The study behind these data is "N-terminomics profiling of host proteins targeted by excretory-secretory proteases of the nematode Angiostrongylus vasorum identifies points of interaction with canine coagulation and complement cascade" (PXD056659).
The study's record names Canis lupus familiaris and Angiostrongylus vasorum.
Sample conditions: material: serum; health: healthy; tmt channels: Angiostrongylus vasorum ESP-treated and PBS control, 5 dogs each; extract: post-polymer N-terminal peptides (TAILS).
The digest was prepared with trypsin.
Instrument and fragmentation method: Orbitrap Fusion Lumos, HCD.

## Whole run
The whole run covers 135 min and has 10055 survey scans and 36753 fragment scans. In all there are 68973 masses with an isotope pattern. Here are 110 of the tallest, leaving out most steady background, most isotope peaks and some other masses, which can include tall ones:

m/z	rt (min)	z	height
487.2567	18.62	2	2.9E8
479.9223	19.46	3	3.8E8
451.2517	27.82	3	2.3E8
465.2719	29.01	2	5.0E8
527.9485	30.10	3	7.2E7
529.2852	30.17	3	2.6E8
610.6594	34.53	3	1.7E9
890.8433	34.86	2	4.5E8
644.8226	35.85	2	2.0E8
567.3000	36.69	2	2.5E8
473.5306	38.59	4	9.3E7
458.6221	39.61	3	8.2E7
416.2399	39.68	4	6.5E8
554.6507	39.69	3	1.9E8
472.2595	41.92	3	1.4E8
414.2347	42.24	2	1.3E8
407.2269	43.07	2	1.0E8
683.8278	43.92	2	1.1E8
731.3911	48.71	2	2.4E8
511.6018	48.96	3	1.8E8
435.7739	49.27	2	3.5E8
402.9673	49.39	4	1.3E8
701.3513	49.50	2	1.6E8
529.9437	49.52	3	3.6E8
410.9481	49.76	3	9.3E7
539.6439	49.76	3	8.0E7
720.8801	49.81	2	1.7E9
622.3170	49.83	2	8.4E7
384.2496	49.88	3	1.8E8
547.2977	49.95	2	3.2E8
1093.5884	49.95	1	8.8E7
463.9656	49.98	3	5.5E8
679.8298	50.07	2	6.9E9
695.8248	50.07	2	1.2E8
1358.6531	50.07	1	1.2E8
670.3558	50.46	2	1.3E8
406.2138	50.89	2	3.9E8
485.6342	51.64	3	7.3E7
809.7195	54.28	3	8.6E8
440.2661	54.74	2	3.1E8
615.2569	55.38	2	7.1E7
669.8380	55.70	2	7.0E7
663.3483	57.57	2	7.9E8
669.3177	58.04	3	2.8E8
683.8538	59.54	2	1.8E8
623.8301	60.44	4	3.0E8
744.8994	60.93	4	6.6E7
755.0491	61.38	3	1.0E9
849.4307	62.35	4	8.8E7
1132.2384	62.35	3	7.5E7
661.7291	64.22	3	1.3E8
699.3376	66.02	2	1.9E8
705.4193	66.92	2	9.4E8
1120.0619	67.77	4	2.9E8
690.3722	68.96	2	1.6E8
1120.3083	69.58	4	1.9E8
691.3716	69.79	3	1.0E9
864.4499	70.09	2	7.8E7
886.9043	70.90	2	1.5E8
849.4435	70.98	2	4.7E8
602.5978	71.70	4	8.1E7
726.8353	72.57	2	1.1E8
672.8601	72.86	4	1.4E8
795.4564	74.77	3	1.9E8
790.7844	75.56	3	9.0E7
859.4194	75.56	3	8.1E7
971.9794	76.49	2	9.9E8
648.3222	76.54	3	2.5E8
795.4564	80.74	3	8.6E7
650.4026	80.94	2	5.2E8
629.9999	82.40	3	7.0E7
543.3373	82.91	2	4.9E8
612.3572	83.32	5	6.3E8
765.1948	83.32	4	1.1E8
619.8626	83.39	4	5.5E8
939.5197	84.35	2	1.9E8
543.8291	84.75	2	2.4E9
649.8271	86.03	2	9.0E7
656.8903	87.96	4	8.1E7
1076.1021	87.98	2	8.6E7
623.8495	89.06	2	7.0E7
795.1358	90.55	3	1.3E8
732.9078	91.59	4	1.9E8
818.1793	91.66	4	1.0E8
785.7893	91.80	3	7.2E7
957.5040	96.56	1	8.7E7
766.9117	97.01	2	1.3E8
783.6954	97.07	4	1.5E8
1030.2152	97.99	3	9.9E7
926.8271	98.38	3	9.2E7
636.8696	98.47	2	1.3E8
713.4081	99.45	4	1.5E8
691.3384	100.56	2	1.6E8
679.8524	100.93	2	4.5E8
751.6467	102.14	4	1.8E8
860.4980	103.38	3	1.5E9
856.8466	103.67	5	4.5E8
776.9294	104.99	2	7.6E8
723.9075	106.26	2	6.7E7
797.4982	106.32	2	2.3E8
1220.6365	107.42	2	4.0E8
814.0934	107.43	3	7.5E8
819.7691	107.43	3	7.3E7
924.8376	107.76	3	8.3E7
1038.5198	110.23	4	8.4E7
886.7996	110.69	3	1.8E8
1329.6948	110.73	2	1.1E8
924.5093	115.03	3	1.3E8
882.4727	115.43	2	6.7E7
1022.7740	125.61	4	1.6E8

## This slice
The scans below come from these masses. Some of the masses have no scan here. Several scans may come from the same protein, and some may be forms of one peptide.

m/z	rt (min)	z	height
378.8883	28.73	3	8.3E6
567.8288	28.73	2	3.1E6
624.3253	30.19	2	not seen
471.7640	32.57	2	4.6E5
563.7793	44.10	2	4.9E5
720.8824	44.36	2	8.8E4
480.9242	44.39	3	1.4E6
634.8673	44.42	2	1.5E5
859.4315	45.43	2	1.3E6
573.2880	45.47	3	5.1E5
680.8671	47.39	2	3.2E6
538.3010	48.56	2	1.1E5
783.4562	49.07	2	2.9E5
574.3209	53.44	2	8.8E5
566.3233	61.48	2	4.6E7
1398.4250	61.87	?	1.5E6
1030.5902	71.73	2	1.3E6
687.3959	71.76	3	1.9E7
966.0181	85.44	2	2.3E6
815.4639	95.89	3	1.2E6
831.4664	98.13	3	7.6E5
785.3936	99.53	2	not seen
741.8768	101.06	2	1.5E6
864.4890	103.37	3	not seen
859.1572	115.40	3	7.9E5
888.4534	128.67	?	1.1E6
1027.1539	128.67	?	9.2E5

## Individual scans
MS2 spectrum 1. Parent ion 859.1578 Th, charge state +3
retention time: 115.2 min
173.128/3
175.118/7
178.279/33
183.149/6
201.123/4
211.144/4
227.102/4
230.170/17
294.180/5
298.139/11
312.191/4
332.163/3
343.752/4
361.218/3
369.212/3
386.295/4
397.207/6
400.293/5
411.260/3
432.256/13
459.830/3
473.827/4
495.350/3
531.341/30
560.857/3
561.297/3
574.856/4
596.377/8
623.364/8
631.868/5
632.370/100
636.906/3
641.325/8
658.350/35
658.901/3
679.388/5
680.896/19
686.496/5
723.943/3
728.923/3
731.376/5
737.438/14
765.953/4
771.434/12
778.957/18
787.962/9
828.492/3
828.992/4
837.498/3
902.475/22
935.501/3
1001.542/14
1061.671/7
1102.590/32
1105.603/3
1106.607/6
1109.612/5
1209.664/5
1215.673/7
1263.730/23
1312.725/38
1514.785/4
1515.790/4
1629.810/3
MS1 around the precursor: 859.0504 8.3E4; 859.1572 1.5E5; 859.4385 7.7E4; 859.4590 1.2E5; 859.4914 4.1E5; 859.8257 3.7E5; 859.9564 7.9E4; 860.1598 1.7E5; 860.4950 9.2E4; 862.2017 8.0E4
What each peak is:
- 173.128: int TV-CO
- 175.118: y1
- 183.149: int PI-CO
- 201.123: int TV
- 211.144: int PI
- 227.102: int PE
- 230.170: cleaved tag
- 294.180: int PIT-H2O
- 298.139: int PEA
- 312.191: int PIT
- 332.163: int TVM
- 343.752: b2^2
- 361.218: y3
- 397.207: int PEAV
- 400.293: b3^2
- 411.260: int PITV
- 432.256: y4
- 473.827: b4^2
- 531.341: b5^2
- 561.297: y5
- 574.856: b6^2
- 623.364: b7-H2O^2
- 632.370: b7^2
- 641.325: y6-NH3
- 658.350: y6
- 680.896: b8^2
- 686.496: b2
- 728.923: b9-NH3^2
- 737.438: b9^2
- 771.434: y7
- 778.957: b10-H2O^2
- 787.962: b10^2
- 828.492: b11-H2O^2
- 828.992: b11-H2O^2 M+1
- 837.498: b11^2
- 902.475: y8
- 1001.542: y9
- 1061.671: b5
- 1102.590: y10
- 1215.673: y11
- 1263.730: b7
- 1312.725: y12
- 1514.785: y14
- 1515.790: y14 M+1
- 1629.810: y15
Putative IDs:
1) (tmt)-VK(tmt)LFDSDPITVMIPEAVSR, 0.99
Source protein: Clusterin (CLU, P25473, Canis lupus)

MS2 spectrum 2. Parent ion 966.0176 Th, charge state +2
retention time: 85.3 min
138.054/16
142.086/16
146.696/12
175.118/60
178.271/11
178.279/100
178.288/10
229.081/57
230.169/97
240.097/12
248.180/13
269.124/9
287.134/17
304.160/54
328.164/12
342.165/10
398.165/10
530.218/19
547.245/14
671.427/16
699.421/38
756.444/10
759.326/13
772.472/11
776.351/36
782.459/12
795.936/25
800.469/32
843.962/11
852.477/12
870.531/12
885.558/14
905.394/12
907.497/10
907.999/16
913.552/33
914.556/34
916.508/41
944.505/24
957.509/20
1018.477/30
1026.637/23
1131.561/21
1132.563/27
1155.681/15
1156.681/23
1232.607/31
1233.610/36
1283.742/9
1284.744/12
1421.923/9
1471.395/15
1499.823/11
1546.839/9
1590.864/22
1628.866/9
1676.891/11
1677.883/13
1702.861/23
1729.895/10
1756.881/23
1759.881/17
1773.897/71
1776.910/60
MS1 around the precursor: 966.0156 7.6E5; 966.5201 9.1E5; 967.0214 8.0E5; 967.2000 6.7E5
What each peak is:
- 175.118: y1
- 230.169: cleaved tag
- 287.134: y2-NH3
- 304.160: y2
- 530.218: y4-NH3
- 547.245: y4
- 671.427: a3
- 699.421: b3
- 759.326: y6-NH3
- 772.472: a4
- 776.351: y6
- 782.459: b4-H2O
- 800.469: b4
- 885.558: a5
- 905.394: y7
- 913.552: b5
- 914.556: b5 M+1
- 957.509: precursor-NH3^2
- 1018.477: y8
- 1026.637: b6
- 1131.561: y9
- 1132.563: y9 M+1
- 1155.681: b7
- 1232.607: y10
- 1233.610: y10 M+1
- 1283.742: b8
- 1284.744: b8 M+1
Putative IDs:
1) (tmt)-QIK(succ)TLIEQTNEER, 0.90
Source protein: Clusterin (CLU, P25473, Canis lupus)

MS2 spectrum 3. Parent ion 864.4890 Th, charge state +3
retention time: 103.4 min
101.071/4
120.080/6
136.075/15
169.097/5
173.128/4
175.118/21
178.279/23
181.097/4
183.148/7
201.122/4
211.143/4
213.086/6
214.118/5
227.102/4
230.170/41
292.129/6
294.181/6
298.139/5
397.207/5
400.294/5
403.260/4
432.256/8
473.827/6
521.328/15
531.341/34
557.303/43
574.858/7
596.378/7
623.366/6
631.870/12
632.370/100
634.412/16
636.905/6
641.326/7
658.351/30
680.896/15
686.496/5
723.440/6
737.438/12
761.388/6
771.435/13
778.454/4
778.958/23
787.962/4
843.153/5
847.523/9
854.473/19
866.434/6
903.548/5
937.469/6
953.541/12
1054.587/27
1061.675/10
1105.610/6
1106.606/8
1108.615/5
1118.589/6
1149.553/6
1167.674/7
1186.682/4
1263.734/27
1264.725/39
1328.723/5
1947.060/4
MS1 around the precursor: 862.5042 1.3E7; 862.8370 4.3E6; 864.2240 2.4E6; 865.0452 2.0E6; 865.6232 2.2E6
Compared with scan 1, the neutral mass is about 15.99 Da heavier. Shared peaks include scan 1's b7^2, b8^2, b9^2, b10^2, y1, y4, y6 and y7. Shifted by that mass: scan 1's y10 to 1118.589, y12 to 1328.723.
What each peak is:
- 120.080: Imm-F
- 173.128: int TV-CO
- 175.118: y1
- 183.148: int PI-CO
- 201.122: int TV
- 211.143: int PI
- 213.086: int DP
- 227.102: int PE
- 230.170: cleaved tag
- 298.139: int PEA
- 397.207: int PEAV
- 400.294: b3^2
- 432.256: y4
- 473.827: b4^2
- 531.341: b5^2
- 574.858: b6^2
- 623.366: b7-H2O^2
- 632.370: b7^2
- 641.326: y6-NH3
- 658.351: y6
- 680.896: b8^2
- 686.496: b2
- 737.438: b9^2
- 771.435: y7
- 778.958: b10-H2O^2
- 787.962: b10^2
- 843.153: precursor-CH4SO^3
- 854.473: y8-CH4SO
- 953.541: y9-CH4SO
- 1054.587: y10-CH4SO
- 1061.675: b5
- 1118.589: y10
- 1167.674: y11-CH4SO
- 1263.734: b7
- 1264.725: y12-CH4SO
- 1328.723: y12
Putative IDs:
1) (tmt)-VK(tmt)LFDSDPITVM(ox)IPEAVSR, 0.99
Source protein: Clusterin (CLU, P25473, Canis lupus)

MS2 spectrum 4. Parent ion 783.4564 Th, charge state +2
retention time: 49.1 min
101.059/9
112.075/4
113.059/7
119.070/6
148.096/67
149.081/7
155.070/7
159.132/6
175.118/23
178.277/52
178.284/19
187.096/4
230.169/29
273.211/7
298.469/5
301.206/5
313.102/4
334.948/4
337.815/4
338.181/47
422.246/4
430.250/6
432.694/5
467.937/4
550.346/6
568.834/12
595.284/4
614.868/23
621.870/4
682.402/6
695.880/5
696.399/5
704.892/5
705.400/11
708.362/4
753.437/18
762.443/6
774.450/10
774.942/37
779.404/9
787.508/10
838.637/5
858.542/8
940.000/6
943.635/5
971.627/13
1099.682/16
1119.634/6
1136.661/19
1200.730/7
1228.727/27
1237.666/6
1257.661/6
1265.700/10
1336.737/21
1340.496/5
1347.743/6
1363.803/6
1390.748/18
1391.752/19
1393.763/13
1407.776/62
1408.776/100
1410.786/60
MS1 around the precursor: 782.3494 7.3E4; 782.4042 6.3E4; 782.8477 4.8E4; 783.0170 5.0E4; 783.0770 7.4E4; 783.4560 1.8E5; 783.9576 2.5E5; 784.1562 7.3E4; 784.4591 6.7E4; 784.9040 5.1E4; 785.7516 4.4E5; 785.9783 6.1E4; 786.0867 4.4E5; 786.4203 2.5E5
What each peak is:
- 175.118: y1
- 230.169: cleaved tag
- 273.211: a1
- 301.206: b1
- 338.181: y2
- 430.250: b2
- 550.346: b6^2
- 568.834: y7^2
- 595.284: y4
- 614.868: b7^2
- 696.399: b8^2
- 708.362: y5
- 774.450: precursor-H2O^2
- 774.942: precursor-NH3^2
- 779.404: y6
- 787.508: b3
- 858.542: b4
- 943.635: a5
- 971.627: b5
- 1099.682: b6
- 1119.634: y7-NH3
- 1136.661: y7
- 1200.730: a7
- 1228.727: b7
- 1265.700: y8
Putative IDs:
1) (tmt)-AEK(tmt)ALQEYR, 0.99
Source protein: Clusterin (CLU, P25473, Canis lupus)

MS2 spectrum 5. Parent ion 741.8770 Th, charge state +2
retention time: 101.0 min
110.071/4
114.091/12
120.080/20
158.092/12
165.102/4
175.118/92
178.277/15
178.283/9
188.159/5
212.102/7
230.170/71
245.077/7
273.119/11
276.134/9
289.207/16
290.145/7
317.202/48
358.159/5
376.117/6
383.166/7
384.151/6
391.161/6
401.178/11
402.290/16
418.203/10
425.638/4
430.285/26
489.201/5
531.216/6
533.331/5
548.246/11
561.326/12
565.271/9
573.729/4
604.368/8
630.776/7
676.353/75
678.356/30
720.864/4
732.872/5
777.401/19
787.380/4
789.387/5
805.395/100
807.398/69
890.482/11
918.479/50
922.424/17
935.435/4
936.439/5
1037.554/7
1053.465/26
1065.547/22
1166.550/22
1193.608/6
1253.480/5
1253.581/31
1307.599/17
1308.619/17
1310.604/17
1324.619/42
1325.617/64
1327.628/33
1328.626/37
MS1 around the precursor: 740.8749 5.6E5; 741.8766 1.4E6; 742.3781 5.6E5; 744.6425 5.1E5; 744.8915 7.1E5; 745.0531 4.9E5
What each peak is:
- 120.080: Imm-F
- 158.092: y1-NH3
- 175.118: y1
- 230.170: cleaved tag
- 245.077: int DE
- 273.119: y2-NH3
- 276.134: int FQ
- 289.207: a1
- 290.145: y2
- 317.202: b1
- 358.159: int DEL
- 376.117: int MDE
- 391.161: int FQD
- 401.178: y3-NH3
- 402.290: a2
- 418.203: y3
- 430.285: b2
- 489.201: int IMDE
- 533.331: a3
- 548.246: y4-NH3
- 561.326: b3
- 565.271: y4
- 676.353: b4
- 678.356: y5
- 732.872: precursor-H2O^2
- 777.401: a5
- 787.380: b5-H2O
- 789.387: y6-H2O
- 805.395: b5
- 807.398: y6
- 890.482: a6
- 918.479: b6
- 922.424: y7
- 1037.554: a7
- 1053.465: y8
- 1065.547: b7
- 1166.550: y9
- 1193.608: b8
Putative IDs:
1) (tmt)-SIMDELFQDR, 0.99
Source protein: Clusterin (CLU, P25473, Canis lupus)

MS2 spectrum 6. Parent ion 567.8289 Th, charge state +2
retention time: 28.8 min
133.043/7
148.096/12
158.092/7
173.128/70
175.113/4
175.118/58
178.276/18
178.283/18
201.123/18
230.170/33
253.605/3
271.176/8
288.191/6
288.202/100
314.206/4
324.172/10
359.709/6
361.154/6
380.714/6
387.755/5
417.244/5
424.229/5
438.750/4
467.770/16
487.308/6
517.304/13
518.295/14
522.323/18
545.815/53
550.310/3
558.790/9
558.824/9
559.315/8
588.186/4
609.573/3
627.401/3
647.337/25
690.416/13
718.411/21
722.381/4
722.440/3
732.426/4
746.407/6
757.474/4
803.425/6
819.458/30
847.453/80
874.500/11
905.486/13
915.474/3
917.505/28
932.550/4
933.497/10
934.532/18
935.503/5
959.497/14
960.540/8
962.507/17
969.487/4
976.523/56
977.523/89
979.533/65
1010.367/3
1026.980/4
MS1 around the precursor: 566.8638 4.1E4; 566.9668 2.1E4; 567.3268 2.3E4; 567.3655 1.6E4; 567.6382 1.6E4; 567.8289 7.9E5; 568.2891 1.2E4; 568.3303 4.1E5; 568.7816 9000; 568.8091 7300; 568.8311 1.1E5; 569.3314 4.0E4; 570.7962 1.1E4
What each peak is:
- 133.043: Imm-C(cam)
- 158.092: y1-NH3
- 173.128: a2
- 175.118: y1
- 201.123: b2
- 230.170: cleaved tag
- 271.176: y2-NH3
- 288.202: y2
- 359.709: b4^2
- 361.154: b3
- 387.755: y4^2
- 417.244: y3
- 424.229: b5^2
- 467.770: y5^2
- 487.308: int K(tmt)E
- 517.304: y6^2
- 518.295: int C(cam)K(tmt)
- 558.824: precursor-H2O^2
- 559.315: precursor-NH3^2
- 647.337: int C(cam)K(tmt)E
- 690.416: a4
- 718.411: b4
- 746.407: int VC(cam)K(tmt)E
- 757.474: y4-NH3
- 819.458: a5
- 847.453: b5
- 917.505: y5-NH3
- 934.532: y5
- 960.540: b6
Putative IDs:
1) TVC(cam)K(tmt)EIR, 0.99
Source protein: Clusterin (CLU, P25473, Canis lupus)

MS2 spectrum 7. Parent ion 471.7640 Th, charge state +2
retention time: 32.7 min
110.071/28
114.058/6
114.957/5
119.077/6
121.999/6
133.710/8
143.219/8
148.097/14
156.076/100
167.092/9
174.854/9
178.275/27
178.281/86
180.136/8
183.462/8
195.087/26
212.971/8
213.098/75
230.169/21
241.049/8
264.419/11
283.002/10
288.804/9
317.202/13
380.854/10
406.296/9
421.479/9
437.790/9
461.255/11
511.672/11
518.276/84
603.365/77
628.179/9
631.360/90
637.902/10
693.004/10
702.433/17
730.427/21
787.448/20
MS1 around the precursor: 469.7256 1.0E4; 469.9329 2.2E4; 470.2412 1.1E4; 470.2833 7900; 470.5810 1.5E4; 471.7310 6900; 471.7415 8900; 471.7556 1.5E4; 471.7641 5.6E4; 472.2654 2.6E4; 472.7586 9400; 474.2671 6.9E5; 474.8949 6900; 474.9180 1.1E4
What each peak is:
- 110.071: Imm-H
- 156.076: y1
- 195.087: y2-H2O
- 213.098: y2
- 230.169: cleaved tag
- 317.202: b1
- 461.255: b3
- 518.276: b4
- 603.365: a5
- 631.360: b5
- 702.433: a6
- 730.427: b6
- 787.448: b7
Putative IDs:
1) (tmt)-SGSGLVGH, 0.99
Source protein: Clusterin (CLU, P25473, Canis lupus)

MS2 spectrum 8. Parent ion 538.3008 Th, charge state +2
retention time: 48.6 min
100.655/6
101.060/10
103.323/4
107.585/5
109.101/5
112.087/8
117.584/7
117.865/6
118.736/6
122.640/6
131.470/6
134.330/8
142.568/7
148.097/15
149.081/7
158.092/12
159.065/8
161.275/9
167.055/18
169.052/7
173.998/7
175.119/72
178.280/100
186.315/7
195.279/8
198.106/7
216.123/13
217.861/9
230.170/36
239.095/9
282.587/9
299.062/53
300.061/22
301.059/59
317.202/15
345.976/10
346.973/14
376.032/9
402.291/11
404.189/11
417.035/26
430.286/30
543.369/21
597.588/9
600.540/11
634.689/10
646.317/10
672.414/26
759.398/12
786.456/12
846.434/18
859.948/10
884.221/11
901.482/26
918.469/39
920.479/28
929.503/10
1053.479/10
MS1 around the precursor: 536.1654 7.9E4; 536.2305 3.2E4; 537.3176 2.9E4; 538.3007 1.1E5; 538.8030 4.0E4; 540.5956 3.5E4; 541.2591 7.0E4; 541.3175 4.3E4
What each peak is:
- 112.087: Imm-R-NH3
- 158.092: y1-NH3
- 175.119: y1
- 230.170: cleaved tag
- 317.202: b1
- 402.291: a2
- 404.189: y3
- 430.286: b2
- 543.369: b3
- 646.317: y5
- 672.414: b4
- 759.398: y6
- 786.456: b5
- 901.482: b6
Putative IDs:
1) (tmt)-SLLENDR, 0.98
Source protein: Clusterin (CLU, P25473, Canis lupus)

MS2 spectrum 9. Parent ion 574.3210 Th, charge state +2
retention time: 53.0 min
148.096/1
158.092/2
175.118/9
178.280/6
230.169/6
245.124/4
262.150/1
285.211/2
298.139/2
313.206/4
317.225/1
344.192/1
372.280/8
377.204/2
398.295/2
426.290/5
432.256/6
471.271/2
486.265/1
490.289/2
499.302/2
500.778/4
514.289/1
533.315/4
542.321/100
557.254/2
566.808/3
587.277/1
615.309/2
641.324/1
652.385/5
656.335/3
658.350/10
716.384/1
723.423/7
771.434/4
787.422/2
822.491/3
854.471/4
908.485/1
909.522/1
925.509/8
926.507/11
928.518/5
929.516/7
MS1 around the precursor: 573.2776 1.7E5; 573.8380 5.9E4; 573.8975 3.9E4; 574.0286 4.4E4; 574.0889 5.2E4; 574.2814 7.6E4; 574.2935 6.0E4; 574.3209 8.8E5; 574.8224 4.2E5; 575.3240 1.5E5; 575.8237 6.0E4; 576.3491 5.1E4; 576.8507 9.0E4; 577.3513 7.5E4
Compared with scan 3, this peptide measures about 1443.82 Da lighter. Shared peaks include that scan's y1, y4, y6 and y7.
What each peak is:
- 158.092: y1-NH3
- 175.118: y1
- 230.169: cleaved tag
- 245.124: y2-NH3
- 262.150: y2
- 344.192: y3-NH3
- 377.204: b1
- 426.290: b2-CH4SO
- 432.256: y4
- 490.289: b2
- 542.321: precursor-CH4SO^2
- 641.324: y6-NH3
- 652.385: b4-CH4SO
- 658.350: y6
- 716.384: b4
- 723.423: b5-CH4SO
- 771.434: y7
- 787.422: b5
- 822.491: b6-CH4SO
- 909.522: b7-CH4SO
Putative IDs:
1) (tmt)-M(ox)IPEAVSR, 0.99
Source protein: Clusterin (CLU, P25473, Canis lupus)

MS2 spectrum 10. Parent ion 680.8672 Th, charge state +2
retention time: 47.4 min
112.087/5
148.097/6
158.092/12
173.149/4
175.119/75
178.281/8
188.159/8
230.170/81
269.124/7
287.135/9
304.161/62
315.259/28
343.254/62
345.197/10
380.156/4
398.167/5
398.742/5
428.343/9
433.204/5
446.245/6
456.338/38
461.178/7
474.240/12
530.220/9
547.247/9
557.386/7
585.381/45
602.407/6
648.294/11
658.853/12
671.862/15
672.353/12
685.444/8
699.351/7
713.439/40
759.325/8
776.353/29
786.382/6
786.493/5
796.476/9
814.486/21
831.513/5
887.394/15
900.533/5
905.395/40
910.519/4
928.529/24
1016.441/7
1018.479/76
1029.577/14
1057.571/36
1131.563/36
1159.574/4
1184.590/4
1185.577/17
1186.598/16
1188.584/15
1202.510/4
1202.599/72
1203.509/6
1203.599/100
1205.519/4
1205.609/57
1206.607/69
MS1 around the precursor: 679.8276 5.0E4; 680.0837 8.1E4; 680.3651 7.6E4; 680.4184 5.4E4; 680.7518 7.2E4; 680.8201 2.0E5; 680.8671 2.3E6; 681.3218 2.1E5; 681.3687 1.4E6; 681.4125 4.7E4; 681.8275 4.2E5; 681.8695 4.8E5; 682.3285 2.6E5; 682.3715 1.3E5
Against scan 2, this peptide measures about 570.30 Da lighter. The peaks in common include that scan's y1, y2, y4, y6, y7 and y8. Moved by the same mass: scan 2's b5 to 343.254 (b1 here), b6 to 456.338 (b2 here), b7 to 585.381 (b3 here), b8 to 713.439 (b4 here).
What each peak is:
- 112.087: Imm-R-NH3
- 158.092: y1-NH3
- 175.119: y1
- 230.170: cleaved tag
- 287.135: y2-NH3
- 304.161: y2
- 315.259: a1
- 343.254: b1
- 428.343: a2
- 433.204: y3
- 456.338: b2
- 530.220: y4-NH3
- 547.247: y4
- 557.386: a3
- 585.381: b3
- 648.294: y5
- 671.862: precursor-H2O^2
- 672.353: precursor-NH3^2
- 685.444: a4
- 713.439: b4
- 759.325: y6-NH3
- 776.353: y6
- 786.493: a5
- 796.476: b5-H2O
- 814.486: b5
- 900.533: a6
- 905.395: y7
- 910.519: b6-H2O
- 928.529: b6
- 1018.479: y8
- 1029.577: a7
- 1057.571: b7
Putative IDs:
1) (tmt)-LIEQTNEER, 0.99
Source protein: Clusterin (CLU, P25473, Canis lupus)

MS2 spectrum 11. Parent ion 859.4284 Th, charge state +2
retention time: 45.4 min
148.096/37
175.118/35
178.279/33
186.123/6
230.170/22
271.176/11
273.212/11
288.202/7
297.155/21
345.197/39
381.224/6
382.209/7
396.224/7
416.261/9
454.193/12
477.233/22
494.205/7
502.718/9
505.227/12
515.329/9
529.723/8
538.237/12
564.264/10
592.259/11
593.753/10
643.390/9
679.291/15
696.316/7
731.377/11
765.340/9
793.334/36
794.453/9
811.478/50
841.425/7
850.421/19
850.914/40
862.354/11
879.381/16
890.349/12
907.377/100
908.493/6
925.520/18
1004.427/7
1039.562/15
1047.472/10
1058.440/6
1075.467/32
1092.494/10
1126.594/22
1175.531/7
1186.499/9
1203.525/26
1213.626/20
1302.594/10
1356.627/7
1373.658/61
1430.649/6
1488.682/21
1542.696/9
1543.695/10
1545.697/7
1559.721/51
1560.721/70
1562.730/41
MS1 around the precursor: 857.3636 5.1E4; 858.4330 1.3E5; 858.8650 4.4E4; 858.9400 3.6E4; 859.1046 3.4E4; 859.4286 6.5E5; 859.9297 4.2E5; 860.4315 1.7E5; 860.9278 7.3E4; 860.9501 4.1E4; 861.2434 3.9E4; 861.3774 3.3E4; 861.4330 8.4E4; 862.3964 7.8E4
What each peak is:
- 175.118: y1
- 230.170: cleaved tag
- 271.176: y2-NH3
- 288.202: y2
- 297.155: int PAQ
- 345.197: b1
- 396.224: int PAQV
- 416.261: y3
- 477.233: a2
- 505.227: b2
- 515.329: y4
- 564.264: a3
- 592.259: b3
- 643.390: y5
- 679.291: b4
- 765.340: a5
- 793.334: b5
- 794.453: y7-NH3
- 811.478: y7
- 850.421: precursor-H2O^2
- 850.914: precursor-NH3^2
- 879.381: a6
- 890.349: b6-NH3
- 907.377: b6
- 908.493: y8-NH3
- 925.520: y8
- 1004.427: b7
- 1039.562: y9
- 1047.472: a8
- 1058.440: b8-NH3
- 1075.467: b8
- 1126.594: y10
- 1175.531: a9
- 1186.499: b9-NH3
- 1203.525: b9
- 1213.626: y11
- 1302.594: b10
- 1356.627: y12-NH3
- 1373.658: y12
- 1430.649: b11
Putative IDs:
1) (tmt)-DC(cam)SSNNPAQVQLR, 0.99
Source protein: Clusterin (CLU, P25473, Canis lupus)

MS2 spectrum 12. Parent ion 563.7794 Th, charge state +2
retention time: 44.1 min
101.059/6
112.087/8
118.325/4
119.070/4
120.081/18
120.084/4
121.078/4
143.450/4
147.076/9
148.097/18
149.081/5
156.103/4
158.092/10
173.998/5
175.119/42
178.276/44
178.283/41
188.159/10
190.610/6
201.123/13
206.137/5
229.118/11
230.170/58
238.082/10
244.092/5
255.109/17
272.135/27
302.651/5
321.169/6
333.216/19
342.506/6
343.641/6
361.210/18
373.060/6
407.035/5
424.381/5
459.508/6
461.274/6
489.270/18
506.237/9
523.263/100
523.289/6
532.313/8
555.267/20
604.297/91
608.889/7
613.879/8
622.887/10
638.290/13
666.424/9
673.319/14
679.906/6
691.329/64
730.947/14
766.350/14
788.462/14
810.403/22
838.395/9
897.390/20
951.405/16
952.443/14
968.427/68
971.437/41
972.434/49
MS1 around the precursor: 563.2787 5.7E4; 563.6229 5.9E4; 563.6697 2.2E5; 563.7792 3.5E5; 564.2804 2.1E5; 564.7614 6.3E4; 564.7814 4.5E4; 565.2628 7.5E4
What each peak is:
- 112.087: Imm-R-NH3
- 120.081: Imm-F
- 158.092: y1-NH3
- 175.119: y1
- 230.170: cleaved tag
- 244.092: int QD
- 272.135: y2-NH3
- 333.216: a1
- 361.210: b1
- 461.274: a2
- 489.270: b2
- 506.237: y4-NH3
- 523.263: y4
- 555.267: precursor-NH3^2
- 604.297: b3
- 638.290: y5
- 673.319: b4-H2O
- 691.329: b4
- 766.350: y6
- 810.403: a5
- 838.395: b5
- 952.443: b6
Putative IDs:
1) (tmt)-MQDSFNR, 0.99
Source protein: Clusterin (CLU, P25473, Canis lupus)

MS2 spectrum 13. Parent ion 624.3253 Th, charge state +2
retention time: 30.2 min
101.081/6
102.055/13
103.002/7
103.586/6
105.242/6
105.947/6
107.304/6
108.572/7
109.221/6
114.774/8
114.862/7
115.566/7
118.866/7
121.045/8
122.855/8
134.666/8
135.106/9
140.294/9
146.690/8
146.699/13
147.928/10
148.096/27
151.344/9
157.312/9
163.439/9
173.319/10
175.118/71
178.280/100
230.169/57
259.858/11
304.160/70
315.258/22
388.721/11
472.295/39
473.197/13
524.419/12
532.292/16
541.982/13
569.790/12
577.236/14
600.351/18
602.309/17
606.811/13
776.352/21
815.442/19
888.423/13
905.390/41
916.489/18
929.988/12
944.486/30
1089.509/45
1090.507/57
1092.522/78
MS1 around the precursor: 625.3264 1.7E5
Relative to scan 10, the neutral mass is about 113.08 Da lighter. Recurring here: scan 10's y1, y2, y6 and y7. Moved by the same mass: scan 10's b3 to 472.295 (b2 here), b4 to 600.351 (b3 here), b6 to 815.442 (b5 here), b7 to 944.486 (b6 here).
What each peak is:
- 102.055: Imm-E
- 175.118: y1
- 230.169: cleaved tag
- 304.160: y2
- 315.258: a1
- 472.295: b2
- 473.197: int EQTN
- 600.351: b3
- 776.352: y6
- 815.442: b5
- 905.390: y7
- 916.489: a6
- 944.486: b6
Putative IDs:
1) (tmt)-IEQTNEER, 0.99
Source protein: Clusterin (CLU, P25473, Canis lupus)

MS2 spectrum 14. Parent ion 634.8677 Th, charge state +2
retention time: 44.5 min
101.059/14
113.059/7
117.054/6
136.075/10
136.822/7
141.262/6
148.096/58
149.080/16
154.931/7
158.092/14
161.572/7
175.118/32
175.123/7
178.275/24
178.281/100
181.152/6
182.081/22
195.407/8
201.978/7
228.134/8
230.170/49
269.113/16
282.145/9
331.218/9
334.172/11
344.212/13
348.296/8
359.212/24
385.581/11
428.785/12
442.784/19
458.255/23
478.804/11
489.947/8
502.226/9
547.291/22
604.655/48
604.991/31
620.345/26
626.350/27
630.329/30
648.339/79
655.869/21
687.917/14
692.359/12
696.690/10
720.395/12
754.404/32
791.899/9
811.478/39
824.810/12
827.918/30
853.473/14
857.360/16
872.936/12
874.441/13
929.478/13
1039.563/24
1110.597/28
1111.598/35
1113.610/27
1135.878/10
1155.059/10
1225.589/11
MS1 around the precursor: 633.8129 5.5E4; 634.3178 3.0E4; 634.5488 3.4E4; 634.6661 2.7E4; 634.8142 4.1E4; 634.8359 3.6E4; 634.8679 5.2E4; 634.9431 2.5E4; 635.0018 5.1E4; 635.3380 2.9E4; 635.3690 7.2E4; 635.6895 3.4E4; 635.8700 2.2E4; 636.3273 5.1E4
Compared with scan 11, the neutral mass is about 449.12 Da lighter. The peaks in common include scan 11's y1 and y7. Shifted by that mass: that scan's b5 to 344.212 (b1 here), b6 to 458.255 (b2 here), b8 to 626.350 (b4 here), b9 to 754.404 (b5 here), b10 to 853.473 (b6 here).
What each peak is:
- 158.092: y1-NH3
- 175.118: y1
- 230.170: cleaved tag
- 344.212: b1
- 458.255: b2
- 626.350: b4
- 754.404: b5
- 811.478: y7
- 853.473: b6
Putative IDs:
1) (tmt)-NNPAQVQLR, 0.99
Source protein: Clusterin (CLU, P25473, Canis lupus)

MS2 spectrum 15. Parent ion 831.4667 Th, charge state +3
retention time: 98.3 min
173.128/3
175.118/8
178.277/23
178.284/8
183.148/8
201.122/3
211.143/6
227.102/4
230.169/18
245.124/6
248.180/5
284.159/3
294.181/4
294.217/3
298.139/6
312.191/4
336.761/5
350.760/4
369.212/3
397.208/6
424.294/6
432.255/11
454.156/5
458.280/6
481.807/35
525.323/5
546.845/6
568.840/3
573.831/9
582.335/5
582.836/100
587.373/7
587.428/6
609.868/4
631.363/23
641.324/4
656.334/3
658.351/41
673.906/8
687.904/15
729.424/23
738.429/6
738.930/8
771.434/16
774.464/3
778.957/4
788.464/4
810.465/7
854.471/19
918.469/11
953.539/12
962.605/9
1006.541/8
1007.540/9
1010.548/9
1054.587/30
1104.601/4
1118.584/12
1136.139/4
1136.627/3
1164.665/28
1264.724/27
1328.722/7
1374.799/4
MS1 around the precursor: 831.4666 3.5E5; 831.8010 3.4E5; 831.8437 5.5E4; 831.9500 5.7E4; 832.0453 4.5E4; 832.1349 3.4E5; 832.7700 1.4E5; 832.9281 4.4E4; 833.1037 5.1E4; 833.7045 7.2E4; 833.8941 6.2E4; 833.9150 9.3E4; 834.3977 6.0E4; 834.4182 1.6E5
Against scan 3, this peptide measures about 99.07 Da lighter. Recurring here: scan 3's y1, y4, y6, y7, y10 and y12. Moved by the same mass, divided by the ion's charge: that scan's b2 to 587.428 (b1 here), b3^2 to 350.760 (b2^2 here), b4^2 to 424.294 (b3^2 here), b5 to 962.605 (b4 here), b5^2 to 481.807 (b4^2 here).
What each peak is:
- 173.128: int TV-CO
- 175.118: y1
- 183.148: int PI-CO
- 201.122: int TV
- 211.143: int PI
- 227.102: int PE
- 230.169: cleaved tag
- 245.124: y2-NH3
- 294.181: int PIT-H2O
- 294.217: b1^2
- 298.139: int PEA
- 312.191: int PIT
- 350.760: b2^2
- 397.208: int PEAV
- 424.294: b3^2
- 432.255: y4
- 481.807: b4^2
- 525.323: b5^2
- 573.831: b6-H2O^2
- 582.836: b6^2
- 587.428: b1
- 631.363: b7^2
- 641.324: y6-NH3
- 658.351: y6
- 687.904: b8^2
- 729.424: b9-H2O^2
- 738.429: b9^2
- 738.930: b9^2 M+1
- 771.434: y7
- 778.957: b10-H2O^2
- 854.471: y8-CH4SO
- 918.469: y8
- 953.539: y9-CH4SO
- 962.605: b4
- 1054.587: y10-CH4SO
- 1118.584: y10
- 1164.665: b6
- 1264.724: y12-CH4SO
- 1328.722: y12
- 1374.799: b8
Putative IDs:
1) (tmt)-K(tmt)LFDSDPITVM(ox)IPEAVSR, 0.99
Source protein: Clusterin (CLU, P25473, Canis lupus)

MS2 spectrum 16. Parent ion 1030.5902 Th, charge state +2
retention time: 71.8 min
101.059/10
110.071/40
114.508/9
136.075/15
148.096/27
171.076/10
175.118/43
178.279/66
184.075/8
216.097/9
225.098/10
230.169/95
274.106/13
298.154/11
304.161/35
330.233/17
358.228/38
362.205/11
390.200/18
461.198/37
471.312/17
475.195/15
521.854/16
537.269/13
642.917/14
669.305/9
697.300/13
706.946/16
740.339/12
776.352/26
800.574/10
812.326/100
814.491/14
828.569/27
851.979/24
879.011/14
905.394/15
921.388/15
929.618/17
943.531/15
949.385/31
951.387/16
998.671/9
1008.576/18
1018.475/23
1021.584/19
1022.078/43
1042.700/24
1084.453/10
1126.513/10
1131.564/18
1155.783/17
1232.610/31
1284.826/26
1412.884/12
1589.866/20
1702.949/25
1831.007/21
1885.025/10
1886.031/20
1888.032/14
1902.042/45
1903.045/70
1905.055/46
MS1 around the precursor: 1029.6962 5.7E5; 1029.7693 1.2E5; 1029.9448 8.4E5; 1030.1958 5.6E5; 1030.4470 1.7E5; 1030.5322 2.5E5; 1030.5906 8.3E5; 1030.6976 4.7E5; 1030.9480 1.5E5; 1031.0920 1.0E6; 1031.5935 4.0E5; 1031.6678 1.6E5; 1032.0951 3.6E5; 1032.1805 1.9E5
Against scan 2, this peptide measures about 129.15 Da heavier. Recurring here: scan 2's y1, y2, y6, y7, y8, y9 and y10. Shifted by that mass: scan 2's b3 to 828.569, b4 to 929.618, b5 to 1042.700, b6 to 1155.783, b7 to 1284.826.
What each peak is:
- 175.118: y1
- 216.097: int TN
- 230.169: cleaved tag
- 304.161: y2
- 330.233: a1
- 358.228: b1
- 471.312: b2
- 642.917: b7^2
- 706.946: b8^2
- 776.352: y6
- 800.574: a3
- 814.491: b10^2
- 828.569: b3
- 851.979: y12^2
- 879.011: b11^2
- 905.394: y7
- 929.618: b4
- 943.531: b12^2
- 1018.475: y8
- 1021.584: precursor-H2O^2
- 1022.078: precursor-NH3^2
- 1042.700: b5
- 1131.564: y9
- 1155.783: b6
- 1232.610: y10
- 1284.826: b7
- 1412.884: b8
- 1589.866: y11
- 1702.949: y12
Putative IDs:
1) (tmt)-QIK(tmt)TLIEQTNEER, 0.99
Source protein: Clusterin (CLU, P25473, Canis lupus)

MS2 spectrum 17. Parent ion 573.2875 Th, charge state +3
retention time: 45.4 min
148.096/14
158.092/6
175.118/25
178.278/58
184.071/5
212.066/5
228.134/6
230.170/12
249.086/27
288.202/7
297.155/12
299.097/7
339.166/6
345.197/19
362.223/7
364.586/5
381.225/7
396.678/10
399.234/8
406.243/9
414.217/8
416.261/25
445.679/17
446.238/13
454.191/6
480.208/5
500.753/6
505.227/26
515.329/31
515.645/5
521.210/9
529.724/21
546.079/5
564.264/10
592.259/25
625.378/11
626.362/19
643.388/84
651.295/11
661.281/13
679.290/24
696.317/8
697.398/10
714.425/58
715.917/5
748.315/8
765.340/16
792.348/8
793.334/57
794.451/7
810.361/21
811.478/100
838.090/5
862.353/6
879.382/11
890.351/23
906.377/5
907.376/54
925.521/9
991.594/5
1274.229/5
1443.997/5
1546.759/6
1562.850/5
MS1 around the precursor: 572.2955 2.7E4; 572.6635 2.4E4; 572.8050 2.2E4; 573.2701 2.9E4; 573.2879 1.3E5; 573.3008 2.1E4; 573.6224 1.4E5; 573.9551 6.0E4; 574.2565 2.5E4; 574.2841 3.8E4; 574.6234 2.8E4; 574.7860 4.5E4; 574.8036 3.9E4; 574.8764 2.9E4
Same neutral mass as scan 11, at another charge and at about the same time. Shared peaks include scan 11's b6, y1, y2, y3, y4, y5, y7 and y8.
What each peak is:
- 158.092: y1-NH3
- 175.118: y1
- 228.134: int QV
- 230.170: cleaved tag
- 288.202: y2
- 297.155: int PAQ
- 345.197: b1
- 399.234: y3-NH3
- 406.243: y7^2
- 416.261: y3
- 505.227: b2
- 515.329: y4
- 564.264: a3
- 592.259: b3
- 626.362: y5-NH3
- 643.388: y5
- 651.295: a4
- 661.281: b4-H2O
- 679.290: b4
- 697.398: y6-NH3
- 714.425: y6
- 765.340: a5
- 793.334: b5
- 794.451: y7-NH3
- 811.478: y7
- 879.382: a6
- 890.351: b6-NH3
- 907.376: b6
- 925.521: y8
Putative IDs:
1) (tmt)-DC(cam)SSNNPAQVQLR, 0.99
Source protein: Clusterin (CLU, P25473, Canis lupus)

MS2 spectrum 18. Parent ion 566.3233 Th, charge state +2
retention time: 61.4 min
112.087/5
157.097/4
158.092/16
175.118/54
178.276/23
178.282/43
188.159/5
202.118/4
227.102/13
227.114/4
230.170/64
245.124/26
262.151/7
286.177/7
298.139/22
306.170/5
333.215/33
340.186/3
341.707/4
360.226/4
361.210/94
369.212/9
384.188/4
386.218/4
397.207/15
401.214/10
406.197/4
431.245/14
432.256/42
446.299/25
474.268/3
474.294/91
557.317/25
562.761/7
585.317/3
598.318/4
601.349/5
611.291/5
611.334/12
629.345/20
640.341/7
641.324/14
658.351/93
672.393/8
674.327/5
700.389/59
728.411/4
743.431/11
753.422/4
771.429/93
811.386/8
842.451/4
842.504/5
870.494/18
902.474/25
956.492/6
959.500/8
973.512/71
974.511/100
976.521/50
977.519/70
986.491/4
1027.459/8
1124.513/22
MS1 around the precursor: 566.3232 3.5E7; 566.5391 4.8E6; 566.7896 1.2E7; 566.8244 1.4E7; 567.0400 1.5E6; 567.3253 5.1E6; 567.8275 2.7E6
Compared with scan 9, the neutral mass is about 16.00 Da lighter. Shared peaks include that scan's y1, y2, y4 and y6. Shifted by that mass: scan 9's b1 to 361.210, b2 to 474.294, b4 to 700.389, b5 to 771.429.
What each peak is:
- 112.087: Imm-R-NH3
- 158.092: y1-NH3
- 175.118: y1
- 227.102: int PE
- 230.170: cleaved tag
- 245.124: y2-NH3
- 262.151: y2
- 298.139: int PEA
- 333.215: a1
- 340.186: int IPE
- 361.210: b1
- 386.218: y7^2
- 397.207: int PEAV
- 432.256: y4
- 446.299: a2
- 474.294: b2
- 557.317: precursor-H2O^2
- 640.341: y6-H2O
- 641.324: y6-NH3
- 658.351: y6
- 672.393: a4
- 700.389: b4
- 743.431: a5
- 753.422: b5-H2O
- 771.429: b5
- 842.504: a6
- 870.494: b6
Putative IDs:
1) (tmt)-MIPEAVSR, 0.99
Source protein: Clusterin (CLU, P25473, Canis lupus)

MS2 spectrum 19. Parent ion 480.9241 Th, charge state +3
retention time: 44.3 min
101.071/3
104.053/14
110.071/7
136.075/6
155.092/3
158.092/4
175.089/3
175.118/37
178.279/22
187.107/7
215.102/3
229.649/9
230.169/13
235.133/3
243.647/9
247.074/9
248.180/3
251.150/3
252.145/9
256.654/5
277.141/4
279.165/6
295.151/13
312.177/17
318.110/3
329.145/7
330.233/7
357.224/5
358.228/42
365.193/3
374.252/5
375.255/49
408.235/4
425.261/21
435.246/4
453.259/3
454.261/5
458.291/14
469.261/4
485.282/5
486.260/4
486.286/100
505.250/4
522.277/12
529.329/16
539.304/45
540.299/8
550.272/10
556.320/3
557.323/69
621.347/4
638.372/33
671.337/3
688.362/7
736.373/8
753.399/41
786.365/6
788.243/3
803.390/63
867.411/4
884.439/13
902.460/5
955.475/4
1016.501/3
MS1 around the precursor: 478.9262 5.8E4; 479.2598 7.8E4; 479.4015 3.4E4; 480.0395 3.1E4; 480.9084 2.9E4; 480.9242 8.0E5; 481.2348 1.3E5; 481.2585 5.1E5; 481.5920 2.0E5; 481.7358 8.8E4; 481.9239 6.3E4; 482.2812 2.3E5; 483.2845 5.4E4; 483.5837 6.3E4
What each peak is:
- 101.071: Imm-Q
- 104.053: Imm-M
- 110.071: Imm-H
- 158.092: y1-NH3
- 175.118: y1
- 187.107: int DV-CO
- 215.102: int DV
- 230.169: cleaved tag
- 247.074: int MD
- 251.150: int LH
- 295.151: y2-NH3
- 312.177: y2
- 318.110: int AMD
- 329.145: int DVN
- 330.233: a1
- 358.228: b1
- 365.193: int NLH
- 408.235: y3-NH3
- 425.261: y3
- 458.291: a2
- 469.261: b2-NH3
- 486.286: b2
- 522.277: y4-NH3
- 529.329: a3
- 539.304: y4
- 540.299: b3-NH3
- 557.323: b3
- 621.347: y5-NH3
- 638.372: y5
- 671.337: b4-NH3
- 688.362: b4
- 736.373: y6-NH3
- 753.399: y6
- 786.365: b5-NH3
- 803.390: b5
- 867.411: y7-NH3
- 884.439: y7
- 902.460: b6
- 955.475: y8
- 1016.501: b7
Putative IDs:
1) (tmt)-QQAMDVNLHR, 0.99
Source protein: Clusterin (CLU, P25473, Canis lupus)

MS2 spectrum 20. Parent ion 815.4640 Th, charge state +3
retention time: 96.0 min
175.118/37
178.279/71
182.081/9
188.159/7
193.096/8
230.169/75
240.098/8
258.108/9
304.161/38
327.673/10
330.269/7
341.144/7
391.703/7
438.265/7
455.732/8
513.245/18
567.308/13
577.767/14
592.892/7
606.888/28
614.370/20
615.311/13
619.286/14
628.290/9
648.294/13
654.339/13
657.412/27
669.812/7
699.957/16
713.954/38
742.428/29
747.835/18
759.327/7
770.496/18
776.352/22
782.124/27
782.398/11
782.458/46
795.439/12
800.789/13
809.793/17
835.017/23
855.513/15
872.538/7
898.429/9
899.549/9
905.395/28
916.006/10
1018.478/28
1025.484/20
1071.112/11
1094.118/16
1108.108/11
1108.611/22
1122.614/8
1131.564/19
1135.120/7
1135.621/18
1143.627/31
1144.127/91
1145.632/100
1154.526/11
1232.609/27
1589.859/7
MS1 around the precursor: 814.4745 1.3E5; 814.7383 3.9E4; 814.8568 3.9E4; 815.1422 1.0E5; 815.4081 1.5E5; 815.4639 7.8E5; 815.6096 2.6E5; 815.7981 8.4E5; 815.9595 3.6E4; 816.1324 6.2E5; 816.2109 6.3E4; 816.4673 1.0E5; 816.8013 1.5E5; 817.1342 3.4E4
Relative to scan 2, the neutral mass is about 513.35 Da heavier. Shared peaks include scan 2's y1, y2, y6, y7, y8, y9 and y10.
What each peak is:
- 175.118: y1
- 230.169: cleaved tag
- 304.161: y2
- 606.888: b6^2
- 614.370: b3
- 648.294: y5
- 657.412: b7^2
- 713.954: b8^2
- 742.428: b4
- 759.327: y6-NH3
- 770.496: b9^2
- 776.352: y6
- 795.439: y11^2
- 809.793: precursor-NH3^3
- 835.017: b10^2
- 855.513: b5
- 905.395: y7
- 916.006: y13^2
- 1018.478: y8
- 1071.112: b14^2
- 1131.564: y9
- 1232.609: y10
- 1589.859: y11
Putative IDs:
1) (tmt)-GVK(succ)QIK(tmt)TLIEQTNEER, 0.85
2) other, 0.15
Source protein: Clusterin (CLU, P25473, Canis lupus)

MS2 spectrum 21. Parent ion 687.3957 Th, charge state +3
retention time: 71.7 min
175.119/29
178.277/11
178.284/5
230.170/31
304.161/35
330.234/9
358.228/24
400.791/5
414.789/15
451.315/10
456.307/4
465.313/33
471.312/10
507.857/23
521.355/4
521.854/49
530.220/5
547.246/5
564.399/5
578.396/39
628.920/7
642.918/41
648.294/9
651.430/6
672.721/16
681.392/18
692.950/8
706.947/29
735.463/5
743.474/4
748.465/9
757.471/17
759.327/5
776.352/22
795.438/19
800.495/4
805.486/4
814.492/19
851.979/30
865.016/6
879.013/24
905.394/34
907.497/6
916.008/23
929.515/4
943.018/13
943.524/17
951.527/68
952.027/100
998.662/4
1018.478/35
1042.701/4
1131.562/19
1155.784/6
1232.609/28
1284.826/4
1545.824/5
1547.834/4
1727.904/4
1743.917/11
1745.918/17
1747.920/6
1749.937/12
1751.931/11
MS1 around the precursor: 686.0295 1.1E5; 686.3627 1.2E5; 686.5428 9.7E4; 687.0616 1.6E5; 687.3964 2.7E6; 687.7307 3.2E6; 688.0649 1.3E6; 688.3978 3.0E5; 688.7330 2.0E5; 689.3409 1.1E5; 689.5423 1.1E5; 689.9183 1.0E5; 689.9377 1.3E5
The same neutral mass as scan 16, at another charge and at about the same time. The peaks in common include scan 16's y1, y2, y6, y7, y8, y9, y10 and y12^2.
What each peak is:
- 175.119: y1
- 230.170: cleaved tag
- 304.161: y2
- 330.234: a1
- 358.228: b1
- 414.789: b3^2
- 456.307: b4-H2O^2
- 465.313: b4^2
- 471.312: b2
- 521.854: b5^2
- 530.220: y4-NH3
- 547.246: y4
- 578.396: b6^2
- 642.918: b7^2
- 648.294: y5
- 681.392: precursor-H2O^3
- 706.947: b8^2
- 748.465: b9-H2O^2
- 757.471: b9^2
- 759.327: y6-NH3
- 776.352: y6
- 795.438: y11^2
- 805.486: b10-H2O^2
- 814.492: b10^2
- 851.979: y12^2
- 879.013: b11^2
- 905.394: y7
- 1018.478: y8
- 1042.701: b5
- 1131.562: y9
- 1155.784: b6
- 1232.609: y10
- 1284.826: b7
Putative IDs:
1) (tmt)-QIK(tmt)TLIEQTNEER, 0.99
Source protein: Clusterin (CLU, P25473, Canis lupus)

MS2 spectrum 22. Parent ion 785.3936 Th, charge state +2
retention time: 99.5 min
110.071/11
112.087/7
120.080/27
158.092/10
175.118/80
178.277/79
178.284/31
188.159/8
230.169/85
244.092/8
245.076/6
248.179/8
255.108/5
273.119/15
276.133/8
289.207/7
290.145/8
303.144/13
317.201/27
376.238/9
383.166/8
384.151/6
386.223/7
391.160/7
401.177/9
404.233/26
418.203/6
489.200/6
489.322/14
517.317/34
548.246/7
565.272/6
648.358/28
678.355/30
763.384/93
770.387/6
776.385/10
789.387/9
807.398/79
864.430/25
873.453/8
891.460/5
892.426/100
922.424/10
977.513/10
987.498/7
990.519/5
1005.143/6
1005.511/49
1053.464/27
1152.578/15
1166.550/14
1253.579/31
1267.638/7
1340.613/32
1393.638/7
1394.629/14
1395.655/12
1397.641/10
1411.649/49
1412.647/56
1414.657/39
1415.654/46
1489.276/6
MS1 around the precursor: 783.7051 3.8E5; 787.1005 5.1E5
Relative to scan 5, the neutral mass is about 87.03 Da heavier. Shared peaks include scan 5's y2, y3, y4, y5, y6, y7, y8 and y9. Shifted by that mass: scan 5's b2 to 517.317 (b3 here), b3 to 648.358 (b4 here), b4 to 763.384 (b5 here), b5 to 892.426 (b6 here), b6 to 1005.511 (b7 here).
What each peak is:
- 112.087: Imm-R-NH3
- 120.080: Imm-F
- 158.092: y1-NH3
- 175.118: y1
- 230.169: cleaved tag
- 244.092: int QD
- 245.076: int DE
- 273.119: y2-NH3
- 276.133: int FQ
- 289.207: a1
- 290.145: y2
- 317.201: b1
- 376.238: a2
- 386.223: b2-H2O
- 391.160: int FQD
- 401.177: y3-NH3
- 404.233: b2
- 418.203: y3
- 489.200: int IMDE
- 489.322: a3
- 517.317: b3
- 548.246: y4-NH3
- 565.272: y4
- 648.358: b4
- 678.355: y5
- 763.384: b5
- 776.385: precursor-H2O^2
- 789.387: y6-H2O
- 807.398: y6
- 864.430: a6
- 892.426: b6
- 922.424: y7
- 977.513: a7
- 987.498: b7-H2O
- 1005.511: b7
- 1053.464: y8
- 1152.578: b8
- 1166.550: y9
- 1253.579: y10
- 1395.655: b10
Putative IDs:
1) (tmt)-SSIMDELFQDR, 0.99
Source protein: Clusterin (CLU, P25473, Canis lupus)

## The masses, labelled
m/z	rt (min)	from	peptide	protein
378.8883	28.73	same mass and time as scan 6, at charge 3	TVC(cam)K(tmt)EIR	CLU
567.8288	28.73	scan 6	TVC(cam)K(tmt)EIR	CLU
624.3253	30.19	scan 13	(tmt)-IEQTNEER	CLU
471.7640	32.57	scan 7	(tmt)-SGSGLVGH	CLU
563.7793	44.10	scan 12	(tmt)-MQDSFNR	CLU
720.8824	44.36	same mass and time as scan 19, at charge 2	(tmt)-QQAMDVNLHR	CLU
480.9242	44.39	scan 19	(tmt)-QQAMDVNLHR	CLU
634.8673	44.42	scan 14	(tmt)-NNPAQVQLR	CLU
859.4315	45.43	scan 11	(tmt)-DC(cam)SSNNPAQVQLR	CLU
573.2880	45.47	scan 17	(tmt)-DC(cam)SSNNPAQVQLR	CLU
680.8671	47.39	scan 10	(tmt)-LIEQTNEER	CLU
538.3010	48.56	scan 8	(tmt)-SLLENDR	CLU
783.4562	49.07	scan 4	(tmt)-AEK(tmt)ALQEYR	CLU
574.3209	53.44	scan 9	(tmt)-M(ox)IPEAVSR	CLU
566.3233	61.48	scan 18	(tmt)-MIPEAVSR	CLU
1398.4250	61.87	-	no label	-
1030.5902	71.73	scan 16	(tmt)-QIK(tmt)TLIEQTNEER	CLU
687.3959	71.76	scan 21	(tmt)-QIK(tmt)TLIEQTNEER	CLU
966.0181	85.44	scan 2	(tmt)-QIK(succ)TLIEQTNEER	CLU
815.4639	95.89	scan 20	(tmt)-GVK(succ)QIK(tmt)TLIEQTNEER	CLU
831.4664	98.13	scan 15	(tmt)-K(tmt)LFDSDPITVM(ox)IPEAVSR	CLU
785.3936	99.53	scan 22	(tmt)-SSIMDELFQDR	CLU
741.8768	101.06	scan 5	(tmt)-SIMDELFQDR	CLU
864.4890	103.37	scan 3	(tmt)-VK(tmt)LFDSDPITVM(ox)IPEAVSR	CLU
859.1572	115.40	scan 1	(tmt)-VK(tmt)LFDSDPITVMIPEAVSR	CLU
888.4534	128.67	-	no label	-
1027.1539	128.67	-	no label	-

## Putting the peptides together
- Scans 1, 2, 3, 4, 5, 6, 7, 8, 9, 10, 11, 12, 13, 14, 15, 16, 17, 18, 19, 20, 21 and 22: 17 peptides of Clusterin (CLU, P25473, Canis lupus). These scans cover residues 52-67, 131-138, 161-167, 176-182, 184-194, 254-263, 279-285, 308-320, 403-421 and 431-439 of its 445 residues.